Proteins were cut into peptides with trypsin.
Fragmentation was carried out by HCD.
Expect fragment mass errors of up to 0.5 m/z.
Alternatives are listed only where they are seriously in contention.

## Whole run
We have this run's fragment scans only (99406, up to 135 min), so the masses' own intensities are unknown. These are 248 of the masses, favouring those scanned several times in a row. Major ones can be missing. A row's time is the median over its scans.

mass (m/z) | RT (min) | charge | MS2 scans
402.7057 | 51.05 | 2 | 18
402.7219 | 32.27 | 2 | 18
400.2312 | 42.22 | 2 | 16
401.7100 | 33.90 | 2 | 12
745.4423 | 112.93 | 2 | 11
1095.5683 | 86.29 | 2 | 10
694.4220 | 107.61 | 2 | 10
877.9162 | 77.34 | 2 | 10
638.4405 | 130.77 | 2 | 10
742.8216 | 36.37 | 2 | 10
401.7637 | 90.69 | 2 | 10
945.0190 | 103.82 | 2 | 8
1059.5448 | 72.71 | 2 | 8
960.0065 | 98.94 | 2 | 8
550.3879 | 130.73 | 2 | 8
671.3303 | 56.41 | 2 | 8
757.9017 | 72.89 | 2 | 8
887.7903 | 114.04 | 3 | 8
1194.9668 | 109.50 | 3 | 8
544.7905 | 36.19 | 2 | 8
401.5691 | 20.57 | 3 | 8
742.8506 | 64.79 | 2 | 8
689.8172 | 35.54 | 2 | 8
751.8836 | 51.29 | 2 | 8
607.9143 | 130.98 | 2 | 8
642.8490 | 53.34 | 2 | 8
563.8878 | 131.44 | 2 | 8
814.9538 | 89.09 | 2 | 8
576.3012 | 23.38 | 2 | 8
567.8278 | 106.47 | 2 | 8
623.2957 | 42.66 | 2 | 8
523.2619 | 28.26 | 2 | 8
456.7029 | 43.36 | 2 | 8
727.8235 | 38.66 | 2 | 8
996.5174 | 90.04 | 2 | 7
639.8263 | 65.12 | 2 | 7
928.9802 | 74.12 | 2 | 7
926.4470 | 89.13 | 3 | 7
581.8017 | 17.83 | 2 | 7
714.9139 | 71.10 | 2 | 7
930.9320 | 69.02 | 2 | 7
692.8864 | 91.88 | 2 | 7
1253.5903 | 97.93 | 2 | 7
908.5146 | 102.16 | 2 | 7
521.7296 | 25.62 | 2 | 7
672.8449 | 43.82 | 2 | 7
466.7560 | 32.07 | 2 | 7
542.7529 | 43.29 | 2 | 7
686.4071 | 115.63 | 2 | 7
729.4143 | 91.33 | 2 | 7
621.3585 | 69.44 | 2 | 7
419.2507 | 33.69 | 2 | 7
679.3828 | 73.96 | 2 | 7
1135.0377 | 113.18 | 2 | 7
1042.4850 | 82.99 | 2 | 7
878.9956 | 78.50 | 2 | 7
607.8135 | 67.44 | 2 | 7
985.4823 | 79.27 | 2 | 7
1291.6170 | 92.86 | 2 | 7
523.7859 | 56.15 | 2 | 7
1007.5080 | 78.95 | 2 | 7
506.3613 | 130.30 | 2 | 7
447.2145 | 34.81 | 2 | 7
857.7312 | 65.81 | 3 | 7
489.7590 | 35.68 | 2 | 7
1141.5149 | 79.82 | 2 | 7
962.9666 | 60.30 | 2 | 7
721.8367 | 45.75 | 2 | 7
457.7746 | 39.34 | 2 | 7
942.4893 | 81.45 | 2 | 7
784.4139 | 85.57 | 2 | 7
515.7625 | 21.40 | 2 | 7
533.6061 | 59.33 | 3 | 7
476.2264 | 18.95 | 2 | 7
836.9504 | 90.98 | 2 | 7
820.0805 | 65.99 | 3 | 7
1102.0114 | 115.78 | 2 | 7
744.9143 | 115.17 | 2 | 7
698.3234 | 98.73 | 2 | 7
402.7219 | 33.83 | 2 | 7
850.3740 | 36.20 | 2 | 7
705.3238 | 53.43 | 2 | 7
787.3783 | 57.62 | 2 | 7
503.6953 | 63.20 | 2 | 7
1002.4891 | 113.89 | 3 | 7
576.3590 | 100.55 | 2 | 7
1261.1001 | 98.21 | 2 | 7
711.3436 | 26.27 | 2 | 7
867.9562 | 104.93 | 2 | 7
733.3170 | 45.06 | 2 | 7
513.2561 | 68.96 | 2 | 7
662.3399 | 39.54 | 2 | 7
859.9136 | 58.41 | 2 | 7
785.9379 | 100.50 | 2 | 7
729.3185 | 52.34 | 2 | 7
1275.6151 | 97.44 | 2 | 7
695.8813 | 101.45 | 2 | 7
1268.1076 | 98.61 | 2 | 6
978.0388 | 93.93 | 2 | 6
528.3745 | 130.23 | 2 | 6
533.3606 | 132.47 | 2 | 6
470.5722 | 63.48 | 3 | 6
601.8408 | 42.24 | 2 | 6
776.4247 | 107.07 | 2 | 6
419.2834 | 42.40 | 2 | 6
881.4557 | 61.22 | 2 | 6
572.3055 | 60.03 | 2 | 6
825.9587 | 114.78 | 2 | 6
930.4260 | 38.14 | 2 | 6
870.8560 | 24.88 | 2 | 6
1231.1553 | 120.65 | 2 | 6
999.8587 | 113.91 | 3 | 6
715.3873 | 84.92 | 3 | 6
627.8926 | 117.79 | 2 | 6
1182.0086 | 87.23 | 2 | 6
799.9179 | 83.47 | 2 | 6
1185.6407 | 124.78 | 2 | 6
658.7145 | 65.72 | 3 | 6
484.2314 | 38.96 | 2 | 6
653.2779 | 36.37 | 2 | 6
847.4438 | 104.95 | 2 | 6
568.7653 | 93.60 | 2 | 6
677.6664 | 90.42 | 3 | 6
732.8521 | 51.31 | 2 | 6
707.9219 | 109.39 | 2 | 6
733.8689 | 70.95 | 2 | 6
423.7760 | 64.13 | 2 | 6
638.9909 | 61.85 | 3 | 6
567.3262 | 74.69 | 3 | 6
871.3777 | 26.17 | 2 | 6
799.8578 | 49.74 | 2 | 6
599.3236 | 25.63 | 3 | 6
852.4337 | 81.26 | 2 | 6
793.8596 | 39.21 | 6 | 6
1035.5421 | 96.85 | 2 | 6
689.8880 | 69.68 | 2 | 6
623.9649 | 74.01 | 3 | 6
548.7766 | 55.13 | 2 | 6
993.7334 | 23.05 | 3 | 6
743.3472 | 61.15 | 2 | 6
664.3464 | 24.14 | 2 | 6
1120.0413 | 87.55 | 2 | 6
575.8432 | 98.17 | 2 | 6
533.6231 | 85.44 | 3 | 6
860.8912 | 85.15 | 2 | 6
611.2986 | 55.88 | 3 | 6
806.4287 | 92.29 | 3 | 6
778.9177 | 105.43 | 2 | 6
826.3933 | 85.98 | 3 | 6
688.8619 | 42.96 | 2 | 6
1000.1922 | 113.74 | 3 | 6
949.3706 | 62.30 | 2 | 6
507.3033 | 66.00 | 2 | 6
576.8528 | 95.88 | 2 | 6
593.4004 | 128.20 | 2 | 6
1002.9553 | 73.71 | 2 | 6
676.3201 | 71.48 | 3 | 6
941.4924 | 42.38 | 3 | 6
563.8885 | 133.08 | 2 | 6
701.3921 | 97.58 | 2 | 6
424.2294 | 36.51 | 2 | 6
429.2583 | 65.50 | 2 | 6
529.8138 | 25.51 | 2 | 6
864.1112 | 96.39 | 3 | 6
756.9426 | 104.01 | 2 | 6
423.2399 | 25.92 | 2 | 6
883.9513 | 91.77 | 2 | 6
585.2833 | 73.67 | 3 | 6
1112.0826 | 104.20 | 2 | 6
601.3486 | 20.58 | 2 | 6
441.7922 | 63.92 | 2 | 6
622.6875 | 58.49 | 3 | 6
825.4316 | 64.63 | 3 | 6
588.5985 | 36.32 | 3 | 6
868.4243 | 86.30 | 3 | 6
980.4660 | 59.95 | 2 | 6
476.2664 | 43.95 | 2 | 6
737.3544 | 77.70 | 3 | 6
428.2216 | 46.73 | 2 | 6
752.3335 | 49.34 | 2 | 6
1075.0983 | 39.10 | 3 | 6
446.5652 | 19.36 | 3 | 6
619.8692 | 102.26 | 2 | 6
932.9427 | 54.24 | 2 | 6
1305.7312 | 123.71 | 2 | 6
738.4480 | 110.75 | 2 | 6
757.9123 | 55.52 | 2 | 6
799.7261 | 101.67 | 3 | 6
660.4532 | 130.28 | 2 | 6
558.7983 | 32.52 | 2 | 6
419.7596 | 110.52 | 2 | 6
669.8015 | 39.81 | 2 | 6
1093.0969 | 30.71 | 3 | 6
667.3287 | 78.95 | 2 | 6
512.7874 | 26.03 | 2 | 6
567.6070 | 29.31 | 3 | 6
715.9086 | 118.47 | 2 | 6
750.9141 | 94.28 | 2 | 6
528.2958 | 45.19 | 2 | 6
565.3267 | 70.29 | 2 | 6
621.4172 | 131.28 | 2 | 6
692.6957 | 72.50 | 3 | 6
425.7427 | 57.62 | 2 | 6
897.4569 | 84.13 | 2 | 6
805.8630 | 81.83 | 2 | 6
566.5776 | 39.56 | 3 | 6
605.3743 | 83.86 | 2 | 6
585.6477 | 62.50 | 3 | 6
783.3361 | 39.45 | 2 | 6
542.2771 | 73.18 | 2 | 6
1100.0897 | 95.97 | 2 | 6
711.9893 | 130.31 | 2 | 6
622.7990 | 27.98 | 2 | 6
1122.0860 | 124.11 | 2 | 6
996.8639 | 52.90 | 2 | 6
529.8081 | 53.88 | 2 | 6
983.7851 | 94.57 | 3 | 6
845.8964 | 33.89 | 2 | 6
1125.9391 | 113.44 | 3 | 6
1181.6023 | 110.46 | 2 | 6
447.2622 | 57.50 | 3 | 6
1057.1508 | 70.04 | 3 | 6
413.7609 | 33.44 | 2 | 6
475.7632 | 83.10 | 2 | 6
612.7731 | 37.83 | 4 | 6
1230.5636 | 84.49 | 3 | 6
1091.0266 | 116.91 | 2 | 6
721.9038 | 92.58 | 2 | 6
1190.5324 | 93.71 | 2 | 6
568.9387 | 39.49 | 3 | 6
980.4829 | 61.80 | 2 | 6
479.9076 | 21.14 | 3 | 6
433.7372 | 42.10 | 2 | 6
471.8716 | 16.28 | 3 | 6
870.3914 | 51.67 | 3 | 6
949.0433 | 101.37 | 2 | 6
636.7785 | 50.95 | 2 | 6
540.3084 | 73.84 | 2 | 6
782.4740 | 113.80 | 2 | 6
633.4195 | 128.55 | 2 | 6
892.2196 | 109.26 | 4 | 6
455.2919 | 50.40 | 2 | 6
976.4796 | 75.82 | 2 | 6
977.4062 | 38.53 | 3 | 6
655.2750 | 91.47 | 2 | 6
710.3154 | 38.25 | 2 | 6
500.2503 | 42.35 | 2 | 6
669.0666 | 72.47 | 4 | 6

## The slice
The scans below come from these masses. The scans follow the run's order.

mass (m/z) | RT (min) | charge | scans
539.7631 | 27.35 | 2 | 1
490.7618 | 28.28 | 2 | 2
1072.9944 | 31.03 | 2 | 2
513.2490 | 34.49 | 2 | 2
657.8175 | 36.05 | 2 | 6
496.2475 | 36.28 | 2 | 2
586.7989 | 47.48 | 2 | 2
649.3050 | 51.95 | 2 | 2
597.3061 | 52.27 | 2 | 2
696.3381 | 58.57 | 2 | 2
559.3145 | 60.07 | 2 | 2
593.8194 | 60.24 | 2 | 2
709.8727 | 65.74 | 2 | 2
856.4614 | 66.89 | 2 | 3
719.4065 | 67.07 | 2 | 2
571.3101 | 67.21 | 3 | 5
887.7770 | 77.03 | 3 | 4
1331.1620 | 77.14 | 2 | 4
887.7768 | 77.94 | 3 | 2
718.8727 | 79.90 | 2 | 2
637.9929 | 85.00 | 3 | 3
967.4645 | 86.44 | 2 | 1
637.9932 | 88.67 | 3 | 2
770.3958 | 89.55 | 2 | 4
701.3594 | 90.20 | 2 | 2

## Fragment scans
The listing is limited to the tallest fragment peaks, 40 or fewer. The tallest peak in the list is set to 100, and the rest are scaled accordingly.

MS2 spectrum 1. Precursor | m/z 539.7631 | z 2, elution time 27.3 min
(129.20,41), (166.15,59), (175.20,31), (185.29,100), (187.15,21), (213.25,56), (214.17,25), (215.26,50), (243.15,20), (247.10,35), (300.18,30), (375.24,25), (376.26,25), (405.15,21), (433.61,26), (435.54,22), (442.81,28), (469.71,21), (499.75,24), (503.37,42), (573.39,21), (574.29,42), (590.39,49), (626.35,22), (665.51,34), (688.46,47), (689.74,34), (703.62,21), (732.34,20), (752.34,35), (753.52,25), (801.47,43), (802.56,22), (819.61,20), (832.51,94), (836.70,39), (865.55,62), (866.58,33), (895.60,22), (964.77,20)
Identified fragments:
832.51 → y8+
590.39 → y6+
503.37 → y5+
247.10 → b2+
175.20 → y1+
375.24 → y3+
376.26 → b3+
703.62 → y7+
573.39 → y6-NH3+
Likeliest peptide: VM[Oxidation]ELSGAEAR
Reliability: 90%

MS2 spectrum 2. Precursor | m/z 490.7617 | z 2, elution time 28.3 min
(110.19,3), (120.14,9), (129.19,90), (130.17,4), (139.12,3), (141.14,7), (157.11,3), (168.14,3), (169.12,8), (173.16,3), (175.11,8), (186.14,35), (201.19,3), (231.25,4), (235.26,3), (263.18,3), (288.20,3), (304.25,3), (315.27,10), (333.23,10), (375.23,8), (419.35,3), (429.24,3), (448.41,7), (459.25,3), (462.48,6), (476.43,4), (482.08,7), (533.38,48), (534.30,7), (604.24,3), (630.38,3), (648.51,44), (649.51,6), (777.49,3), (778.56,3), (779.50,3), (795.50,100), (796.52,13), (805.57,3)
Identified fragments:
795.50 → y7+
533.38 → y5+
648.51 → y6+
186.14 → b2+
796.52 → y7+ isotope
333.23 → b3+
315.27 → b3-H2O+
120.14 → Imm-F
175.11 → y1+
169.12 → b2-NH3+
375.23 → y3+
534.30 → y5+ isotope
448.41 → b4+
649.51 → y6+ isotope
462.48 → y8++
476.43 → y4+
777.49 → y7-H2O+
630.38 → y6-H2O+
288.20 → y2+
168.14 → b2-H2O+
157.11 → y1-H2O+
459.25 → y4-NH3+
Likeliest peptide: GKFDGTSLR
Reliability: 99%

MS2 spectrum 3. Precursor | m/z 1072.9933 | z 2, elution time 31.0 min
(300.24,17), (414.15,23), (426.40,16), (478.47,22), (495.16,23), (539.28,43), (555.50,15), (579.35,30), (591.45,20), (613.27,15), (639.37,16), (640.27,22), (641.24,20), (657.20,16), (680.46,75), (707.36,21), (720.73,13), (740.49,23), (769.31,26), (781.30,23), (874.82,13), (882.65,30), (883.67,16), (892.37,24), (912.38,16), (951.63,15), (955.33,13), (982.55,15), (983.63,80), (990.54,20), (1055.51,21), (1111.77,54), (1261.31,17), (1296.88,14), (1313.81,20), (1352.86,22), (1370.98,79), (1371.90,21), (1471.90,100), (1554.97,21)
Identified fragments:
1471.90 → y14+
983.63 → y9+
1370.98 → y13+
680.46 → y6+
1111.77 → y10+
882.65 → y8+
579.35 → y5+
478.47 → y4+
1352.86 → y13-H2O+
1554.97 → y15-H2O+
1371.90 → y13+ isotope
1313.81 → y12+
883.67 → y8+ isotope
951.63 → y18++
555.50 → b5-H2O+
Likeliest peptide: QDTNNTTGTTQTTTTTTTEK
Reliability: 99%

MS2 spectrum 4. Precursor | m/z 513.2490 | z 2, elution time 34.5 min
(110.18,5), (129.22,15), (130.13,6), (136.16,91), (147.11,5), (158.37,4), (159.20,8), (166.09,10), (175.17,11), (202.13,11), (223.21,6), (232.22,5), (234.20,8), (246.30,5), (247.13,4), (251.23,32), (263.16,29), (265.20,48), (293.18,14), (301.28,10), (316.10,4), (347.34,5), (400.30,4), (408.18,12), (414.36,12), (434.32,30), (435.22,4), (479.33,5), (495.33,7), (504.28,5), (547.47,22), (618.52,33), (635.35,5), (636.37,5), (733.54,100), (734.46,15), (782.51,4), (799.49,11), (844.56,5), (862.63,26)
Identified fragments:
733.54 → y7+
265.20 → a2+
618.52 → y6+
434.32 → y4+
862.63 → y8+
547.47 → y5+
734.46 → y7+ isotope
293.18 → b2+
408.18 → b3+
175.17 → y1+
246.30 → y2+
844.56 → y8-H2O+
347.34 → y3+
504.28 → precursor-H2O++
479.33 → b4+
158.37 → y1-NH3+
435.22 → y4+ isotope
Likeliest peptide: YEDALSTAR
Reliability: 99%

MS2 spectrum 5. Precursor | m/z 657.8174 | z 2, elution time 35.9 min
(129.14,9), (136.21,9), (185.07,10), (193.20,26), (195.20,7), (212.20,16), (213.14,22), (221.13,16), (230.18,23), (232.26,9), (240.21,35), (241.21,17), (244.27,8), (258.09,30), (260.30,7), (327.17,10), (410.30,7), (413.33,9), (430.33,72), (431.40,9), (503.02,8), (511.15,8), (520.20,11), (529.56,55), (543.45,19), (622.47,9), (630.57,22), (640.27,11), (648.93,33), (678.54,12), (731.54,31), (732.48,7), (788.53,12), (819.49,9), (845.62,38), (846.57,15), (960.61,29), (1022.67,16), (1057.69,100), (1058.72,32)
Identified fragments:
1057.69 → y11+
430.33 → y4+
529.56 → y11++
845.62 → y9+
240.21 → b2-H2O+
648.93 → precursor-H2O++
1058.72 → y11+ isotope
731.54 → y7+
258.09 → b2+
960.61 → y10+
230.18 → a2+
630.57 → y6+
543.45 → y5+
846.57 → y9+ isotope
788.53 → y8+
327.17 → a3+
413.33 → y4-NH3+
431.40 → y4+ isotope
232.26 → y2+
732.48 → y7+ isotope
Likeliest peptide: QEPDGGTSLPTGR
Reliability: 99%

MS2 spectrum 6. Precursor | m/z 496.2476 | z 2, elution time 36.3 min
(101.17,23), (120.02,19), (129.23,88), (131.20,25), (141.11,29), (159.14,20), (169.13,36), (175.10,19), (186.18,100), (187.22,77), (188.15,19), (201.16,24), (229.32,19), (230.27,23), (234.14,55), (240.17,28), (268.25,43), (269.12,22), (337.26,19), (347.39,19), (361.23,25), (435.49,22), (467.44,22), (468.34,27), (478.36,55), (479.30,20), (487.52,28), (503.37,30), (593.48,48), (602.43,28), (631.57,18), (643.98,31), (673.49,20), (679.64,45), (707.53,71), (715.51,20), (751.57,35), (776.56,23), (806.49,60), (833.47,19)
Identified fragments:
186.18 → b2+
129.23 → y1-H2O+
707.53 → y6+
806.49 → y7+
234.14 → y2+
478.36 → y4+
593.48 → y5+
268.25 → b3-NH3+
169.13 → b2-NH3+
487.52 → precursor-H2O++
479.30 → y4+ isotope
347.39 → y3+
Likeliest peptide: ANVNDMISK
Reliability: 99%

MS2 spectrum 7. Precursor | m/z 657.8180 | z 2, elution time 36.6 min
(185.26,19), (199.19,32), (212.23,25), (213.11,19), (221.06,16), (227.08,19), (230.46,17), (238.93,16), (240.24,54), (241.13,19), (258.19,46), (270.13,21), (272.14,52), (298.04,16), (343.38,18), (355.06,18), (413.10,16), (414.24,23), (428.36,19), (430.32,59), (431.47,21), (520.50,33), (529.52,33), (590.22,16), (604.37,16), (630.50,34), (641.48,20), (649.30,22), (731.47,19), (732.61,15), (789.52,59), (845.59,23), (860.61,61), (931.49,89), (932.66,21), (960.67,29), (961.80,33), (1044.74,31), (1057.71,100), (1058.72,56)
The same precursor as scan 5. Shared peaks include that scan's b2+, y4+, y6+, y7+, y9+, y10+, y11+ and y11++.
Identified fragments:
1057.71 → y11+
430.32 → y4+
1058.72 → y11+ isotope
240.24 → b2-H2O+
258.19 → b2+
630.50 → y6+
529.52 → y11++
960.67 → y10+
845.59 → y9+
431.47 → y4+ isotope
731.47 → y7+
Likeliest peptide: QEPDGGTSLPTGR
Reliability: 99%

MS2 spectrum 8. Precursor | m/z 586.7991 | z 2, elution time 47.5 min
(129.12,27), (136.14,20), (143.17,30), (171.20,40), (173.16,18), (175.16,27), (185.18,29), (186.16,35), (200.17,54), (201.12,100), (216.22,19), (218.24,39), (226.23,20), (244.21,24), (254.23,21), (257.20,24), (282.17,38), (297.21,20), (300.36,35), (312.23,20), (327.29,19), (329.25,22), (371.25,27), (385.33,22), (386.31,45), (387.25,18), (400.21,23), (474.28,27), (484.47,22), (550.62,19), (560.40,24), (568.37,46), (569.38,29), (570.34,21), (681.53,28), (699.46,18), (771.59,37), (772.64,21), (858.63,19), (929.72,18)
Identified fragments:
201.12 → b2+
200.17 → y2-H2O+
568.37 → b6-H2O+
218.24 → y2+
282.17 → b3-H2O+
300.36 → b3+
474.28 → y5+
371.25 → b4+
329.25 → y3-NH3+
699.46 → b7+
173.16 → a2+
Likeliest peptide: EAVASQLAGQQA
Reliability: 90%

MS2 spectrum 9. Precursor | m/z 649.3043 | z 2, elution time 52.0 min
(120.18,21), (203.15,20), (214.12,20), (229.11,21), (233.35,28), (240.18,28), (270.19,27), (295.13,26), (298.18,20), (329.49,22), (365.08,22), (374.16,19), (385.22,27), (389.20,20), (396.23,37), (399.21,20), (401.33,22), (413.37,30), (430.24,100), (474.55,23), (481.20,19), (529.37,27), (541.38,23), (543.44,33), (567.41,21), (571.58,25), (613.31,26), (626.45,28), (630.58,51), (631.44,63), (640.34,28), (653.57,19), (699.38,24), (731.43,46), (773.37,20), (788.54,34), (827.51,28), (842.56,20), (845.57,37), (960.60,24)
Compared with scan 5, this peptide measures about 17.03 Da lighter. The peaks in common include scan 5's y4+, y5+, y6+, y7+, y8+, y9+, y10+ and y11++.
Identified fragments:
430.24 → y4+
630.58 → y6+
731.43 → y7+
845.57 → y9+
788.54 → y8+
543.44 → y5+
413.37 → y4-NH3+
827.51 → y9-H2O+
529.37 → y11++
960.60 → y10+
567.41 → b6+
Likeliest peptide: [Gln->pyro-Glu]-QEPDGGTSLPTGR
Reliability: 99%

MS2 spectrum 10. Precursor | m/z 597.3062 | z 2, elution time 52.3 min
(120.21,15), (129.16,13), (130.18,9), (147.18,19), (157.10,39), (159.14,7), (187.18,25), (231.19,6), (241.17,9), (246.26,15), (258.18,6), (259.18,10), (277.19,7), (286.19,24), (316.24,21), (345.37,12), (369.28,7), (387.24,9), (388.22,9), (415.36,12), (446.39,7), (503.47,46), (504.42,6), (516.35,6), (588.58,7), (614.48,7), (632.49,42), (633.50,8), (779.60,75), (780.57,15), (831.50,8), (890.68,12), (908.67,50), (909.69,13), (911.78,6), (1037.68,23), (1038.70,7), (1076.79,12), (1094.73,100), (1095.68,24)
Identified fragments:
1094.73 → y10+
779.60 → y7+
908.67 → y8+
503.47 → y5+
632.49 → y6+
157.10 → b2+
286.19 → b3+
1095.68 → y10+ isotope
1037.68 → y9+
147.18 → y1+
120.21 → Imm-F
780.57 → y7+ isotope
246.26 → y2+
129.16 → a2+ or y1-H2O+
909.69 → y8+ isotope
345.37 → y3+
890.68 → y8-H2O+
415.36 → b4+
1076.79 → y10-H2O+
387.24 → a4+
633.50 → y6+ isotope
831.50 → b8-H2O+
614.48 → y6-H2O+
588.58 → precursor-H2O++
1038.70 → y9+ isotope
446.39 → y4+
258.18 → a3+
504.42 → y5+ isotope
Likeliest peptide: VGEEFEGTVVK
Reliability: 99%

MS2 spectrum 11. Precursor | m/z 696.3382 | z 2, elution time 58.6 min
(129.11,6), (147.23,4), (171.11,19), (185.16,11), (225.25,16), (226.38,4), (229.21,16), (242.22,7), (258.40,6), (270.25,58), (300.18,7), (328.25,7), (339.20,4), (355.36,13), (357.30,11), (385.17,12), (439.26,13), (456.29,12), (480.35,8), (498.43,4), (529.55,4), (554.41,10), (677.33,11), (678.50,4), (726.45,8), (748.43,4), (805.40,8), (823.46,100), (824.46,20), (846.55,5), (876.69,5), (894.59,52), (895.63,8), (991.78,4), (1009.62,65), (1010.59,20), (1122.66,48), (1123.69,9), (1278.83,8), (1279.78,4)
Identified fragments:
823.46 → y7+
1009.62 → y9+
270.25 → b3+
894.59 → y8+
1122.66 → y10+
824.46 → y7+ isotope
1010.59 → y9+ isotope
171.11 → b2+
439.26 → y3+
355.36 → a4+
554.41 → y4+
1123.69 → y10+ isotope
480.35 → b5-H2O+
805.40 → y7-H2O+
895.63 → y8+ isotope
1278.83 → y12+
726.45 → y6+
242.22 → a3+
258.40 → y2-H2O+
129.11 → y1-H2O+
876.69 → y8-H2O+
498.43 → b5+
1279.78 → y12+ isotope
147.23 → y1+
Likeliest peptide: LGVIDAPGDDYEK
Reliability: 99%

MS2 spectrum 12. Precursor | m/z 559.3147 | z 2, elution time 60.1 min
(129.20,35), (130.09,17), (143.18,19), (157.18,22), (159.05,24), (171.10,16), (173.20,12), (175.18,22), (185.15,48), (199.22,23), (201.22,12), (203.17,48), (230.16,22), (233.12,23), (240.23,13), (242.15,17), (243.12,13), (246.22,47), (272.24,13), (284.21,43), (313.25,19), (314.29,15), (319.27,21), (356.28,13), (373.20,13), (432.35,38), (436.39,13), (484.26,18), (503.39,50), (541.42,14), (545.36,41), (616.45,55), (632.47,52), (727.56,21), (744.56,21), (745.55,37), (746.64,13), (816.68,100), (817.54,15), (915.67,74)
Identified fragments:
816.68 → y8+
915.67 → y9+
632.47 → y6+
503.39 → y5+
203.17 → b2+
185.15 → b2-H2O+
284.21 → b3-H2O+
432.35 → y4+
745.55 → y7+
175.18 → y1+ or a2+
157.18 → y1-H2O+
727.56 → y7-H2O+
319.27 → y3+
817.54 → y8+ isotope
373.20 → b4+ or y7++
746.64 → y7+ isotope
356.28 → b4-NH3+
Likeliest peptide: TTVALEALSGR
Reliability: 99%

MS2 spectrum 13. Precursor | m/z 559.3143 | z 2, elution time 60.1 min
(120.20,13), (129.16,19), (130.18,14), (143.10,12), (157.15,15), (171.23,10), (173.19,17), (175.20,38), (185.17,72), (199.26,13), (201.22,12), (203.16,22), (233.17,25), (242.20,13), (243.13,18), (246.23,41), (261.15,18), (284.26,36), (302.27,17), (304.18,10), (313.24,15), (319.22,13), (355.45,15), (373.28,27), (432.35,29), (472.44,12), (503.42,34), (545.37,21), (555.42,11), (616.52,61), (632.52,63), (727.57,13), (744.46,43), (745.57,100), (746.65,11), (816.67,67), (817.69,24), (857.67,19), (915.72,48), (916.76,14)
The same precursor as scan 12 and at about the same time. Recurring here: that scan's b2+, y3+, y4+, y5+, y6+, y7+, y8+ and y9+.
Identified fragments:
745.57 → y7+
185.17 → b2-H2O+
816.67 → y8+
632.52 → y6+
915.72 → y9+
175.20 → y1+ or a2+
284.26 → b3-H2O+
503.42 → y5+
432.35 → y4+
373.28 → b4+
817.69 → y8+ isotope
203.16 → b2+
302.27 → b3+
355.45 → b4-H2O+
157.15 → y1-H2O+
916.76 → y9+ isotope
319.22 → y3+
746.65 → y7+ isotope
Likeliest peptide: TTVALEALSGR
Reliability: 99%

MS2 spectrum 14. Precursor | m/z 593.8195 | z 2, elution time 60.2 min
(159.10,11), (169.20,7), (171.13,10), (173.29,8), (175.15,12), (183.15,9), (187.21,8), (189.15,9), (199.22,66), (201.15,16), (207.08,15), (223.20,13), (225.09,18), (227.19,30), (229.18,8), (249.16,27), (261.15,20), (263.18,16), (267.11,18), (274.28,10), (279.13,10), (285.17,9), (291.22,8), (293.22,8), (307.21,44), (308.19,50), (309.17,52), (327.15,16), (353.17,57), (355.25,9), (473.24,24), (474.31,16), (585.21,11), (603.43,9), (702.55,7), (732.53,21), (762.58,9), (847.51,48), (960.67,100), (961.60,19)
Identified fragments:
960.67 → y8+
199.22 → a2+
847.51 → y7+
227.19 → b2+
732.53 → y6+
961.60 → y8+ isotope
175.15 → y1+
585.21 → precursor-H2O++
274.28 → y2+
603.43 → y5+
293.22 → y5-H2O++
Likeliest peptide: LILDEEAEVR
Reliability: 99%

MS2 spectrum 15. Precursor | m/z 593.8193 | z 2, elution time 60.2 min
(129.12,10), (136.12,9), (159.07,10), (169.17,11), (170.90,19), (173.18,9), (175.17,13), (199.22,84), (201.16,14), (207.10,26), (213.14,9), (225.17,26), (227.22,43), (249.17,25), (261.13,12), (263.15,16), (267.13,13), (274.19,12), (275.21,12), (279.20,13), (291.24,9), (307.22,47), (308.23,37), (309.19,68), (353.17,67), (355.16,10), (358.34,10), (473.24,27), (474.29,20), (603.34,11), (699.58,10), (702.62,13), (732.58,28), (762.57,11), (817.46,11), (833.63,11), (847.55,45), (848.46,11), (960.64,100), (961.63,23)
The same precursor as scan 14 and at about the same time. Recurring here: scan 14's b2+, y1+, y2+, y5+, y7+ and y8+.
Identified fragments:
960.64 → y8+
199.22 → a2+
847.55 → y7+
227.22 → b2+
961.63 → y8+ isotope
474.29 → y4+
175.17 → y1+
274.19 → y2+
848.46 → y7+ isotope
603.34 → y5+
Likeliest peptide: LILDEEAEVR
Reliability: 99%

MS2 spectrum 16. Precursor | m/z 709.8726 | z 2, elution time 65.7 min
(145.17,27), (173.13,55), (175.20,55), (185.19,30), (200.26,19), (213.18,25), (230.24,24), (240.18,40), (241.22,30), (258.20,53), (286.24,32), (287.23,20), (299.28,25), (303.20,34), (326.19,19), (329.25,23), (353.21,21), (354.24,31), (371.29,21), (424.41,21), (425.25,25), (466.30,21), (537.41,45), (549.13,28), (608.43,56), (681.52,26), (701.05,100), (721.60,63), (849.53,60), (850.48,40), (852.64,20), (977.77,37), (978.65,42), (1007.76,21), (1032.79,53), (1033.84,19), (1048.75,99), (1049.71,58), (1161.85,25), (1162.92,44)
Identified fragments:
701.05 → precursor-H2O++
1048.75 → y10+
721.60 → y7+
849.53 → y8+
1049.71 → y10+ isotope
608.43 → y6+
175.20 → y1+
258.20 → b2+
537.41 → y5+
240.18 → b2-H2O+
850.48 → y8+ isotope
977.77 → y9+
303.20 → y3+
354.24 → b3-NH3+
681.52 → b6-NH3+
1161.85 → y11+
425.25 → b4-NH3+ or y8++
230.24 → a2+
371.29 → b3+
466.30 → y4+
424.41 → b4-H2O+
353.21 → b3-H2O+
Likeliest peptide: QEIAQQLAAYGAR
Reliability: 99%

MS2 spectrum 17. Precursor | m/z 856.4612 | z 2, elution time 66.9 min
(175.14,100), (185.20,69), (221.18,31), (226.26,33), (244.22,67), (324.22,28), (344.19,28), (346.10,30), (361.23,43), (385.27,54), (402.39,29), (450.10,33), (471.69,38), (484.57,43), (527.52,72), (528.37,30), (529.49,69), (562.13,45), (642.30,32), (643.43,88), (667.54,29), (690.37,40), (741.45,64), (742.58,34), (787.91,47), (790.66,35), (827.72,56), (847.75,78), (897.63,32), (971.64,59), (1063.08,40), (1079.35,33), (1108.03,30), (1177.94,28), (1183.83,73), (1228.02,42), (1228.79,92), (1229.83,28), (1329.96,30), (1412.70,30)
Identified fragments:
175.14 → y1+
1228.79 → b12+
847.75 → precursor-H2O++
1183.83 → y11+
529.49 → b5+
741.45 → b7+
971.64 → y9+
827.72 → y7+
385.27 → y3+
484.57 → y4+
742.58 → b7+ isotope
1229.83 → b12+ isotope
Likeliest peptide: GLMARPDGSTIEVPIR
Reliability: 90%

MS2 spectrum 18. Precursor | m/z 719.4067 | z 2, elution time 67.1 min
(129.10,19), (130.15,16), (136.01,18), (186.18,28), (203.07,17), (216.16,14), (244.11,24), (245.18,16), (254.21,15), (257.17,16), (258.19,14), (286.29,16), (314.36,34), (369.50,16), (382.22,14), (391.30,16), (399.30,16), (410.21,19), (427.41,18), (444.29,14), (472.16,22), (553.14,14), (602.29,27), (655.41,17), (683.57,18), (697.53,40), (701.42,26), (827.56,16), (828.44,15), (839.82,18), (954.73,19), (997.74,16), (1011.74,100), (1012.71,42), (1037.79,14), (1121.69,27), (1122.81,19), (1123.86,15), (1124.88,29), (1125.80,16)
Identified fragments:
1011.74 → y11+
1012.71 → y11+ isotope
697.53 → y7+
314.36 → b4+
1124.88 → y12+
186.18 → b3+
954.73 → y10+
410.21 → b5-NH3+
129.10 → b2+
427.41 → b5+
839.82 → y9+
1125.80 → y12+ isotope
286.29 → a4+
399.30 → a5+
444.29 → y4+
Likeliest peptide: GAGQIGDAAPVGIALK
Reliability: 99%

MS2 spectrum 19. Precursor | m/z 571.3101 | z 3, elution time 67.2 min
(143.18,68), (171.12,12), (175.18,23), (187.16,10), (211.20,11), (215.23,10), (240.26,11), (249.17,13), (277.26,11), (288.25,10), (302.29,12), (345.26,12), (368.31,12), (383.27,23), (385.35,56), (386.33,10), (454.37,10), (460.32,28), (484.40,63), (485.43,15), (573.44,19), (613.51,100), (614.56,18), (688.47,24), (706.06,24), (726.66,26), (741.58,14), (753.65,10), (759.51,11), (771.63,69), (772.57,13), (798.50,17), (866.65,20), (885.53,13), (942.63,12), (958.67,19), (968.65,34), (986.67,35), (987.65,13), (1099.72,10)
The same neutral mass as scan 17, at another charge and at about the same time. The peaks in common include scan 17's b7+, y1+, y3+ and y4+.
Identified fragments:
613.51 → y5+
771.63 → y14++
143.18 → a2+
484.40 → y4+
385.35 → y3+
986.67 → b10+
726.66 → y6+
706.06 → y13++
175.18 → y1+
614.56 → y5+ isotope
798.50 → b8+
485.43 → y4+ isotope
741.58 → b7+
885.53 → b9+
987.65 → b10+ isotope
171.12 → b2+
302.29 → b3+
368.31 → y3-NH3+
345.26 → a4+
1099.72 → b11+
288.25 → y2+
187.16 → b4++
386.33 → y3+ isotope
Likeliest peptide: GLMARPDGSTIEVPIR
Reliability: 99%

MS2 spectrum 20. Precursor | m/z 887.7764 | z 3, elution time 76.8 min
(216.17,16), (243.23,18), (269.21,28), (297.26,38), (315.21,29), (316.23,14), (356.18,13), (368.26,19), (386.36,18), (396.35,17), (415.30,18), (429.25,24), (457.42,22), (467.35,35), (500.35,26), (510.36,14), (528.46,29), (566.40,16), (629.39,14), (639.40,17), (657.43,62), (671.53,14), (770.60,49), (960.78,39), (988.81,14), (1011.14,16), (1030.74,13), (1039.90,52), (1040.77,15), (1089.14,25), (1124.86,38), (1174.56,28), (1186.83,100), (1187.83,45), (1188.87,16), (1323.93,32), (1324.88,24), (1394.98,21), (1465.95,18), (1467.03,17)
Identified fragments:
1186.83 → y10+
1039.90 → y19++
960.78 → y17++
1124.86 → y21++
297.26 → b4-H2O+
467.35 → b6-H2O+
1323.93 → y11+
315.21 → b4+
1174.56 → y22++
1089.14 → y20++
1324.88 → y11+ isotope
457.42 → a6+
1394.98 → y12+
1465.95 → y13+
386.36 → a5+
1467.03 → y13+ isotope
396.35 → b5-H2O+
1011.14 → y18++
216.17 → b3+
566.40 → b7-H2O+
988.81 → y8+
1030.74 → y19-H2O++
Likeliest peptide: GGTVVAVGTPEEVAAHPTSYTGEYLR
Reliability: 99%

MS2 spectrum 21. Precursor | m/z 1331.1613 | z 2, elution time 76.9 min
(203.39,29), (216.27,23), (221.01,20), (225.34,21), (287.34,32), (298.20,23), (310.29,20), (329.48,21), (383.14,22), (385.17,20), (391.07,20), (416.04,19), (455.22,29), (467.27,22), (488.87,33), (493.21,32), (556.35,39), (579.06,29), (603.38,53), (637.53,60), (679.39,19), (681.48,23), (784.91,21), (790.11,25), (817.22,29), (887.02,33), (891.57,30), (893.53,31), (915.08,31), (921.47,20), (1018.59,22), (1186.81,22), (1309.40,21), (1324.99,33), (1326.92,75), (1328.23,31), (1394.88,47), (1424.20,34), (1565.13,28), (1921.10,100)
The same neutral mass as scan 20, in a different charge state and at about the same time. The peaks in common include that scan's b3+, y10+ and y12+.
Identified fragments:
637.53 → y5+
1394.88 → y12+
287.34 → a4+
1565.13 → y14+
216.27 → b3+
1186.81 → y10+
467.27 → b6-H2O+
Likeliest peptide: GGTVVAVGTPEEVAAHPTSYTGEYLR
Reliability: 60%
Other possibilities: none of these, probability 40%

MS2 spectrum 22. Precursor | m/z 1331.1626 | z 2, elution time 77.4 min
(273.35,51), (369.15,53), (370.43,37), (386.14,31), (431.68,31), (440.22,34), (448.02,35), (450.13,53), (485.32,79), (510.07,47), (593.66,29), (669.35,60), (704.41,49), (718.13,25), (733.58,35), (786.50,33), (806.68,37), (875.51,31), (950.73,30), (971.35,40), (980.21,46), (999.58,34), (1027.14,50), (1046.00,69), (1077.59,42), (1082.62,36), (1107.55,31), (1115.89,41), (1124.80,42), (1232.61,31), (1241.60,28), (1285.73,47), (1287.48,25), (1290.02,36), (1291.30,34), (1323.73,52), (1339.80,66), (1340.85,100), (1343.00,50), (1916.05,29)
Identified fragments:
485.32 → b6+
1323.73 → y11+
1124.80 → y21++
733.58 → y13++
Likeliest peptide: GGTVVAVGTPEEVAAHPTSYTGEYLR
Reliability: 60%
Other possibilities: none of these, probability 40%

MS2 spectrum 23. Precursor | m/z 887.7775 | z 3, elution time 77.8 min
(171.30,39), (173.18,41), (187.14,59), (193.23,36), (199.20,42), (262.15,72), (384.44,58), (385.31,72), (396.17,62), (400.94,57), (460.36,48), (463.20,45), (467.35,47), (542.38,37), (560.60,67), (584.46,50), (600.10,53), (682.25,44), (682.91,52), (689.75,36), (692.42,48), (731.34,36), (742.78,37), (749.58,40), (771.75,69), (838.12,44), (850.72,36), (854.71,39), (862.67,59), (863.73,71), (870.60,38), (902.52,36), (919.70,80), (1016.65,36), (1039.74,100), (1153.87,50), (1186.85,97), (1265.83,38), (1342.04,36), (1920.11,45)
Identified fragments:
1039.74 → y19++
1186.85 → y10+
584.46 → b7+
1920.11 → y17+
742.78 → b9+
Likeliest peptide: GGTVVAVGTPEEVAAHPTSYTGEYLR
Reliability: 60%
Other possibilities: none of these, probability 40%

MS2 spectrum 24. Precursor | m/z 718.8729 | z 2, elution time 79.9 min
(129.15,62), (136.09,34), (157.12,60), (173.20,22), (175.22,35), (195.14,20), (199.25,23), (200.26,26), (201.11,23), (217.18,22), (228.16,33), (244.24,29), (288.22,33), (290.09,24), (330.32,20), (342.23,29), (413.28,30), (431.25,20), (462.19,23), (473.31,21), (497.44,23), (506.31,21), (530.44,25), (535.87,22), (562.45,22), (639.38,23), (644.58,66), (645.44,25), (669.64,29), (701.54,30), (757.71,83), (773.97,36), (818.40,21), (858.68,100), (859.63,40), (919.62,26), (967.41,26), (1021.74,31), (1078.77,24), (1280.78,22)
Identified fragments:
858.68 → y7+
757.71 → y6+
644.58 → y5+
129.15 → a2+
157.12 → b2+
859.63 → y7+ isotope
175.22 → y1+
136.09 → Imm-Y
288.22 → y2+
1021.74 → y8+
244.24 → b3+
342.23 → b4-NH3+
530.44 → y4+
645.44 → y5+ isotope
1078.77 → y9+
1280.78 → y11+
Likeliest peptide: GVSDGYTINLELR
Reliability: 99%

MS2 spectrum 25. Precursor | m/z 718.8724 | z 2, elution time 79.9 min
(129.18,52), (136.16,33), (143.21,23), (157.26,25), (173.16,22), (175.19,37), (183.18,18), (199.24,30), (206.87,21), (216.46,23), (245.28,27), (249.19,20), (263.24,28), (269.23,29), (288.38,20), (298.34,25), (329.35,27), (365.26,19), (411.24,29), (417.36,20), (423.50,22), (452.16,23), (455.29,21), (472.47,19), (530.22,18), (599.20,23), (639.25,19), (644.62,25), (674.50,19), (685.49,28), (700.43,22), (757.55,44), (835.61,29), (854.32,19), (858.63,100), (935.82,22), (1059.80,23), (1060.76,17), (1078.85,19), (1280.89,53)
Same precursor as scan 24 and at about the same time. Recurring here: that scan's b2+, y1+, y2+, y5+, y6+, y7+, y9+ and y11+.
Identified fragments:
858.63 → y7+
1280.89 → y11+
129.18 → a2+
757.55 → y6+
175.19 → y1+
136.16 → Imm-Y
157.26 → b2+
644.62 → y5+
288.38 → y2+
417.36 → y3+
1078.85 → y9+
Likeliest peptide: GVSDGYTINLELR
Reliability: 99%

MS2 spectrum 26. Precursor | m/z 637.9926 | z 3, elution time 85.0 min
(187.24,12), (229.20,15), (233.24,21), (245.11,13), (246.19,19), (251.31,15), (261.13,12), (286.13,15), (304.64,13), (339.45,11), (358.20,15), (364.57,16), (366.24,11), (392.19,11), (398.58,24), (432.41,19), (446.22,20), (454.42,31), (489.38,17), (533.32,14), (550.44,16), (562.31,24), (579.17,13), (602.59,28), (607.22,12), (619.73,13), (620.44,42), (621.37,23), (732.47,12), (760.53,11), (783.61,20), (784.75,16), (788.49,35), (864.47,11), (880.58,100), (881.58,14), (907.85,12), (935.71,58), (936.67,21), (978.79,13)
Identified fragments:
880.58 → y8+
935.71 → b7+
620.44 → y6+
788.49 → b6+
233.24 → a2+
936.67 → b7+ isotope
783.61 → y7+
432.41 → y4+
246.19 → y2+
489.38 → y9++
229.20 → y2-NH3+
881.58 → y8+ isotope
533.32 → y5+
261.13 → b2+
760.53 → b13-H2O++ or a6+
Likeliest peptide: FLLHYNFPPYSTGEVK
Reliability: 99%

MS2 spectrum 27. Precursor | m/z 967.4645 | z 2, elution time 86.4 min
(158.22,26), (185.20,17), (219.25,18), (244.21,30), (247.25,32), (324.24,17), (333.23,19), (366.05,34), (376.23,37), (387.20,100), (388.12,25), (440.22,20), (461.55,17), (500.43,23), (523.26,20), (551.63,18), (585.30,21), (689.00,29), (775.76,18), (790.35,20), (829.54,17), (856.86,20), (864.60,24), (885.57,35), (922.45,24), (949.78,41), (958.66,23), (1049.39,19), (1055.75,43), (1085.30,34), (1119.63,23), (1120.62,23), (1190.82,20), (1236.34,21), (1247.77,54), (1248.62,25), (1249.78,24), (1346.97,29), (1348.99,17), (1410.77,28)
Identified fragments:
387.20 → y3+
1247.77 → y12+
949.78 → y8+
376.23 → b3+
247.25 → b2+
1410.77 → y13+
158.22 → y1-NH3+
1248.62 → y12+ isotope
388.12 → y3+ isotope
1119.63 → y10+
500.43 → y4+
523.26 → b4+
1190.82 → y11+
219.25 → a2+
Likeliest peptide: FVEFYGAGLSNM[Oxidation]TLPDR with an M+1 precursor
Reliability: 99%

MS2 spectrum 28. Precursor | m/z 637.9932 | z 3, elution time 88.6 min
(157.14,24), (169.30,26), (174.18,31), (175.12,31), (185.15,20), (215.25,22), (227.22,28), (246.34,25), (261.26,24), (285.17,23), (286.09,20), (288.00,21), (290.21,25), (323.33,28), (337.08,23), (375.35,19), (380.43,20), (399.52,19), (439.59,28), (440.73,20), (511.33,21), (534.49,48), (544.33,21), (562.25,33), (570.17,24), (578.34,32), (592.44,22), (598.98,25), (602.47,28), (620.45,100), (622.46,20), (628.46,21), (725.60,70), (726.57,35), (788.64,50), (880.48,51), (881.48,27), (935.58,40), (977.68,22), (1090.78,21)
The same precursor as scan 26, but 4 min later. Shared peaks include scan 26's b2+, b6+, b7+, y2+, y6+ and y8+.
Identified fragments:
620.45 → y6+
880.48 → y8+
788.64 → b6+
935.58 → b7+
602.47 → y6-H2O+
881.48 → y8+ isotope
246.34 → y2+
261.26 → b2+
977.68 → y9+
511.33 → b4+
375.35 → y3+
Likeliest peptide: FLLHYNFPPYSTGEVK
Reliability: 99%

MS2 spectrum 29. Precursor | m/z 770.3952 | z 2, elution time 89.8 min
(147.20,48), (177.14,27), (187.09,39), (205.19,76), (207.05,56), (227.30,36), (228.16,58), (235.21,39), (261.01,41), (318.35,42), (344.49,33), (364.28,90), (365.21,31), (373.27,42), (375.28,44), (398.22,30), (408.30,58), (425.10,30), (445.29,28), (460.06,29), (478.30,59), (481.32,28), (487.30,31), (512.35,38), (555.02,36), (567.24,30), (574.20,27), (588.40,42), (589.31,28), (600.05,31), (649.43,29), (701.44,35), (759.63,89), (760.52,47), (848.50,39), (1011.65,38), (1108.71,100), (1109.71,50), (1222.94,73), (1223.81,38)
Identified fragments:
1108.71 → y9+
205.19 → b2+
1109.71 → y9+ isotope
147.20 → y1+
373.27 → y3+
318.35 → b3+
588.40 → y5+
848.50 → y7+
187.09 → b2-H2O+
1011.65 → y8+
512.35 → b5-NH3+
555.02 → y9++
701.44 → y6+
487.30 → y4+
425.10 → y7++
177.14 → a2+
Likeliest peptide: GFINPYFITNPEK
Reliability: 99%

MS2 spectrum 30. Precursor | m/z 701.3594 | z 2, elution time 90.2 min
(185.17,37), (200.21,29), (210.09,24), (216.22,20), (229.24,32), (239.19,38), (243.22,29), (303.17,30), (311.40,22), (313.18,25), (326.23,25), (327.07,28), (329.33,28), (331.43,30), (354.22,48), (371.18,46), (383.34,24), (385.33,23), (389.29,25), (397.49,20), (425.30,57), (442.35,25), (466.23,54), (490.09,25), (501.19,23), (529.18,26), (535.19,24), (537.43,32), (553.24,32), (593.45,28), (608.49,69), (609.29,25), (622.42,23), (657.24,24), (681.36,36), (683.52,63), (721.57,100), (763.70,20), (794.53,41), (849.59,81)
Against scan 16, the neutral mass is about 17.03 Da lighter. The peaks in common include that scan's y3+, y4+, y5+, y6+, y7+ and y8+. Moved by the same mass: scan 16's b3+ to 354.22.
Identified fragments:
721.57 → y7+
849.59 → y8+
608.49 → y6+
425.30 → b4+
466.23 → y4+
354.22 → b3+
794.53 → b7+
681.36 → b6+
553.24 → b5+
537.43 → y5+
303.17 → y3+
326.23 → a3+
609.29 → y6+ isotope
535.19 → b5-H2O+
Likeliest peptide: [Gln->pyro-Glu]-QEIAQQLAAYGAR
Reliability: 99%

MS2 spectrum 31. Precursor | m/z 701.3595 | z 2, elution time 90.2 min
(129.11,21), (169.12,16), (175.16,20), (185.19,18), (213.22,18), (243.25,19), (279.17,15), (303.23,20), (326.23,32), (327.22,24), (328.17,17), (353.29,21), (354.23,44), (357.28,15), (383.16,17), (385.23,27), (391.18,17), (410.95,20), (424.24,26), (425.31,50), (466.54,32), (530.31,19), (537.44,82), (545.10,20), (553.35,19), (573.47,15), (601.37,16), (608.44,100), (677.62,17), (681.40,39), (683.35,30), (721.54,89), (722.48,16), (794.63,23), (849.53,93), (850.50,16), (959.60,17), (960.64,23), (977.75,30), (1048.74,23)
Same precursor as scan 30 and at about the same time. The peaks in common include that scan's b6+, b7+, y3+, y4+, y5+, y6+, y7+ and y8+.
Identified fragments:
608.44 → y6+
849.53 → y8+
721.54 → y7+
537.44 → y5+
425.31 → b4+
354.23 → b3+
681.40 → b6+
466.54 → y4+
326.23 → a3+
977.75 → y9+
960.64 → y9-NH3+
1048.74 → y10+
794.63 → b7+
303.23 → y3+
175.16 → y1+
553.35 → b5+
213.22 → a2+
722.48 → y7+ isotope
850.50 → y8+ isotope
Likeliest peptide: [Gln->pyro-Glu]-QEIAQQLAAYGAR
Reliability: 99%

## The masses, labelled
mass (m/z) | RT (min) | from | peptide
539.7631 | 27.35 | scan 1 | VM[Oxidation]ELSGAEAR
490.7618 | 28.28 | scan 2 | GKFDGTSLR
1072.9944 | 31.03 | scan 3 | QDTNNTTGTTQTTTTTTTEK
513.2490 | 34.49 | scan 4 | YEDALSTAR
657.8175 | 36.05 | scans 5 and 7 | QEPDGGTSLPTGR
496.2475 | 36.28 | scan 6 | ANVNDMISK
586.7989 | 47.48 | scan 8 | EAVASQLAGQQA
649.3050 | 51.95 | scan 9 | [Gln->pyro-Glu]-QEPDGGTSLPTGR
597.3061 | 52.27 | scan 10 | VGEEFEGTVVK
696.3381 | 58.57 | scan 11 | LGVIDAPGDDYEK
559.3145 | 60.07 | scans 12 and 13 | TTVALEALSGR
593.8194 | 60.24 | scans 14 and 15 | LILDEEAEVR
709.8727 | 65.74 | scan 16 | QEIAQQLAAYGAR
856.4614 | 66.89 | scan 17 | GLMARPDGSTIEVPIR
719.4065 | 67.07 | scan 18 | GAGQIGDAAPVGIALK
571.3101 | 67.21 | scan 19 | GLMARPDGSTIEVPIR
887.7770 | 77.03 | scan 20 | GGTVVAVGTPEEVAAHPTSYTGEYLR
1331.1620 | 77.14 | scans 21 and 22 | GGTVVAVGTPEEVAAHPTSYTGEYLR (uncertain)
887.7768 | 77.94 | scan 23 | GGTVVAVGTPEEVAAHPTSYTGEYLR (uncertain)
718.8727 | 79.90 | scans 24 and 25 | GVSDGYTINLELR
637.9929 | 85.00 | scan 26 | FLLHYNFPPYSTGEVK
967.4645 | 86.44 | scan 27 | FVEFYGAGLSNM[Oxidation]TLPDR with an M+1 precursor
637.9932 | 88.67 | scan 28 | FLLHYNFPPYSTGEVK
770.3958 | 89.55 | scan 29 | GFINPYFITNPEK
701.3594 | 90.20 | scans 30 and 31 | [Gln->pyro-Glu]-QEIAQQLAAYGAR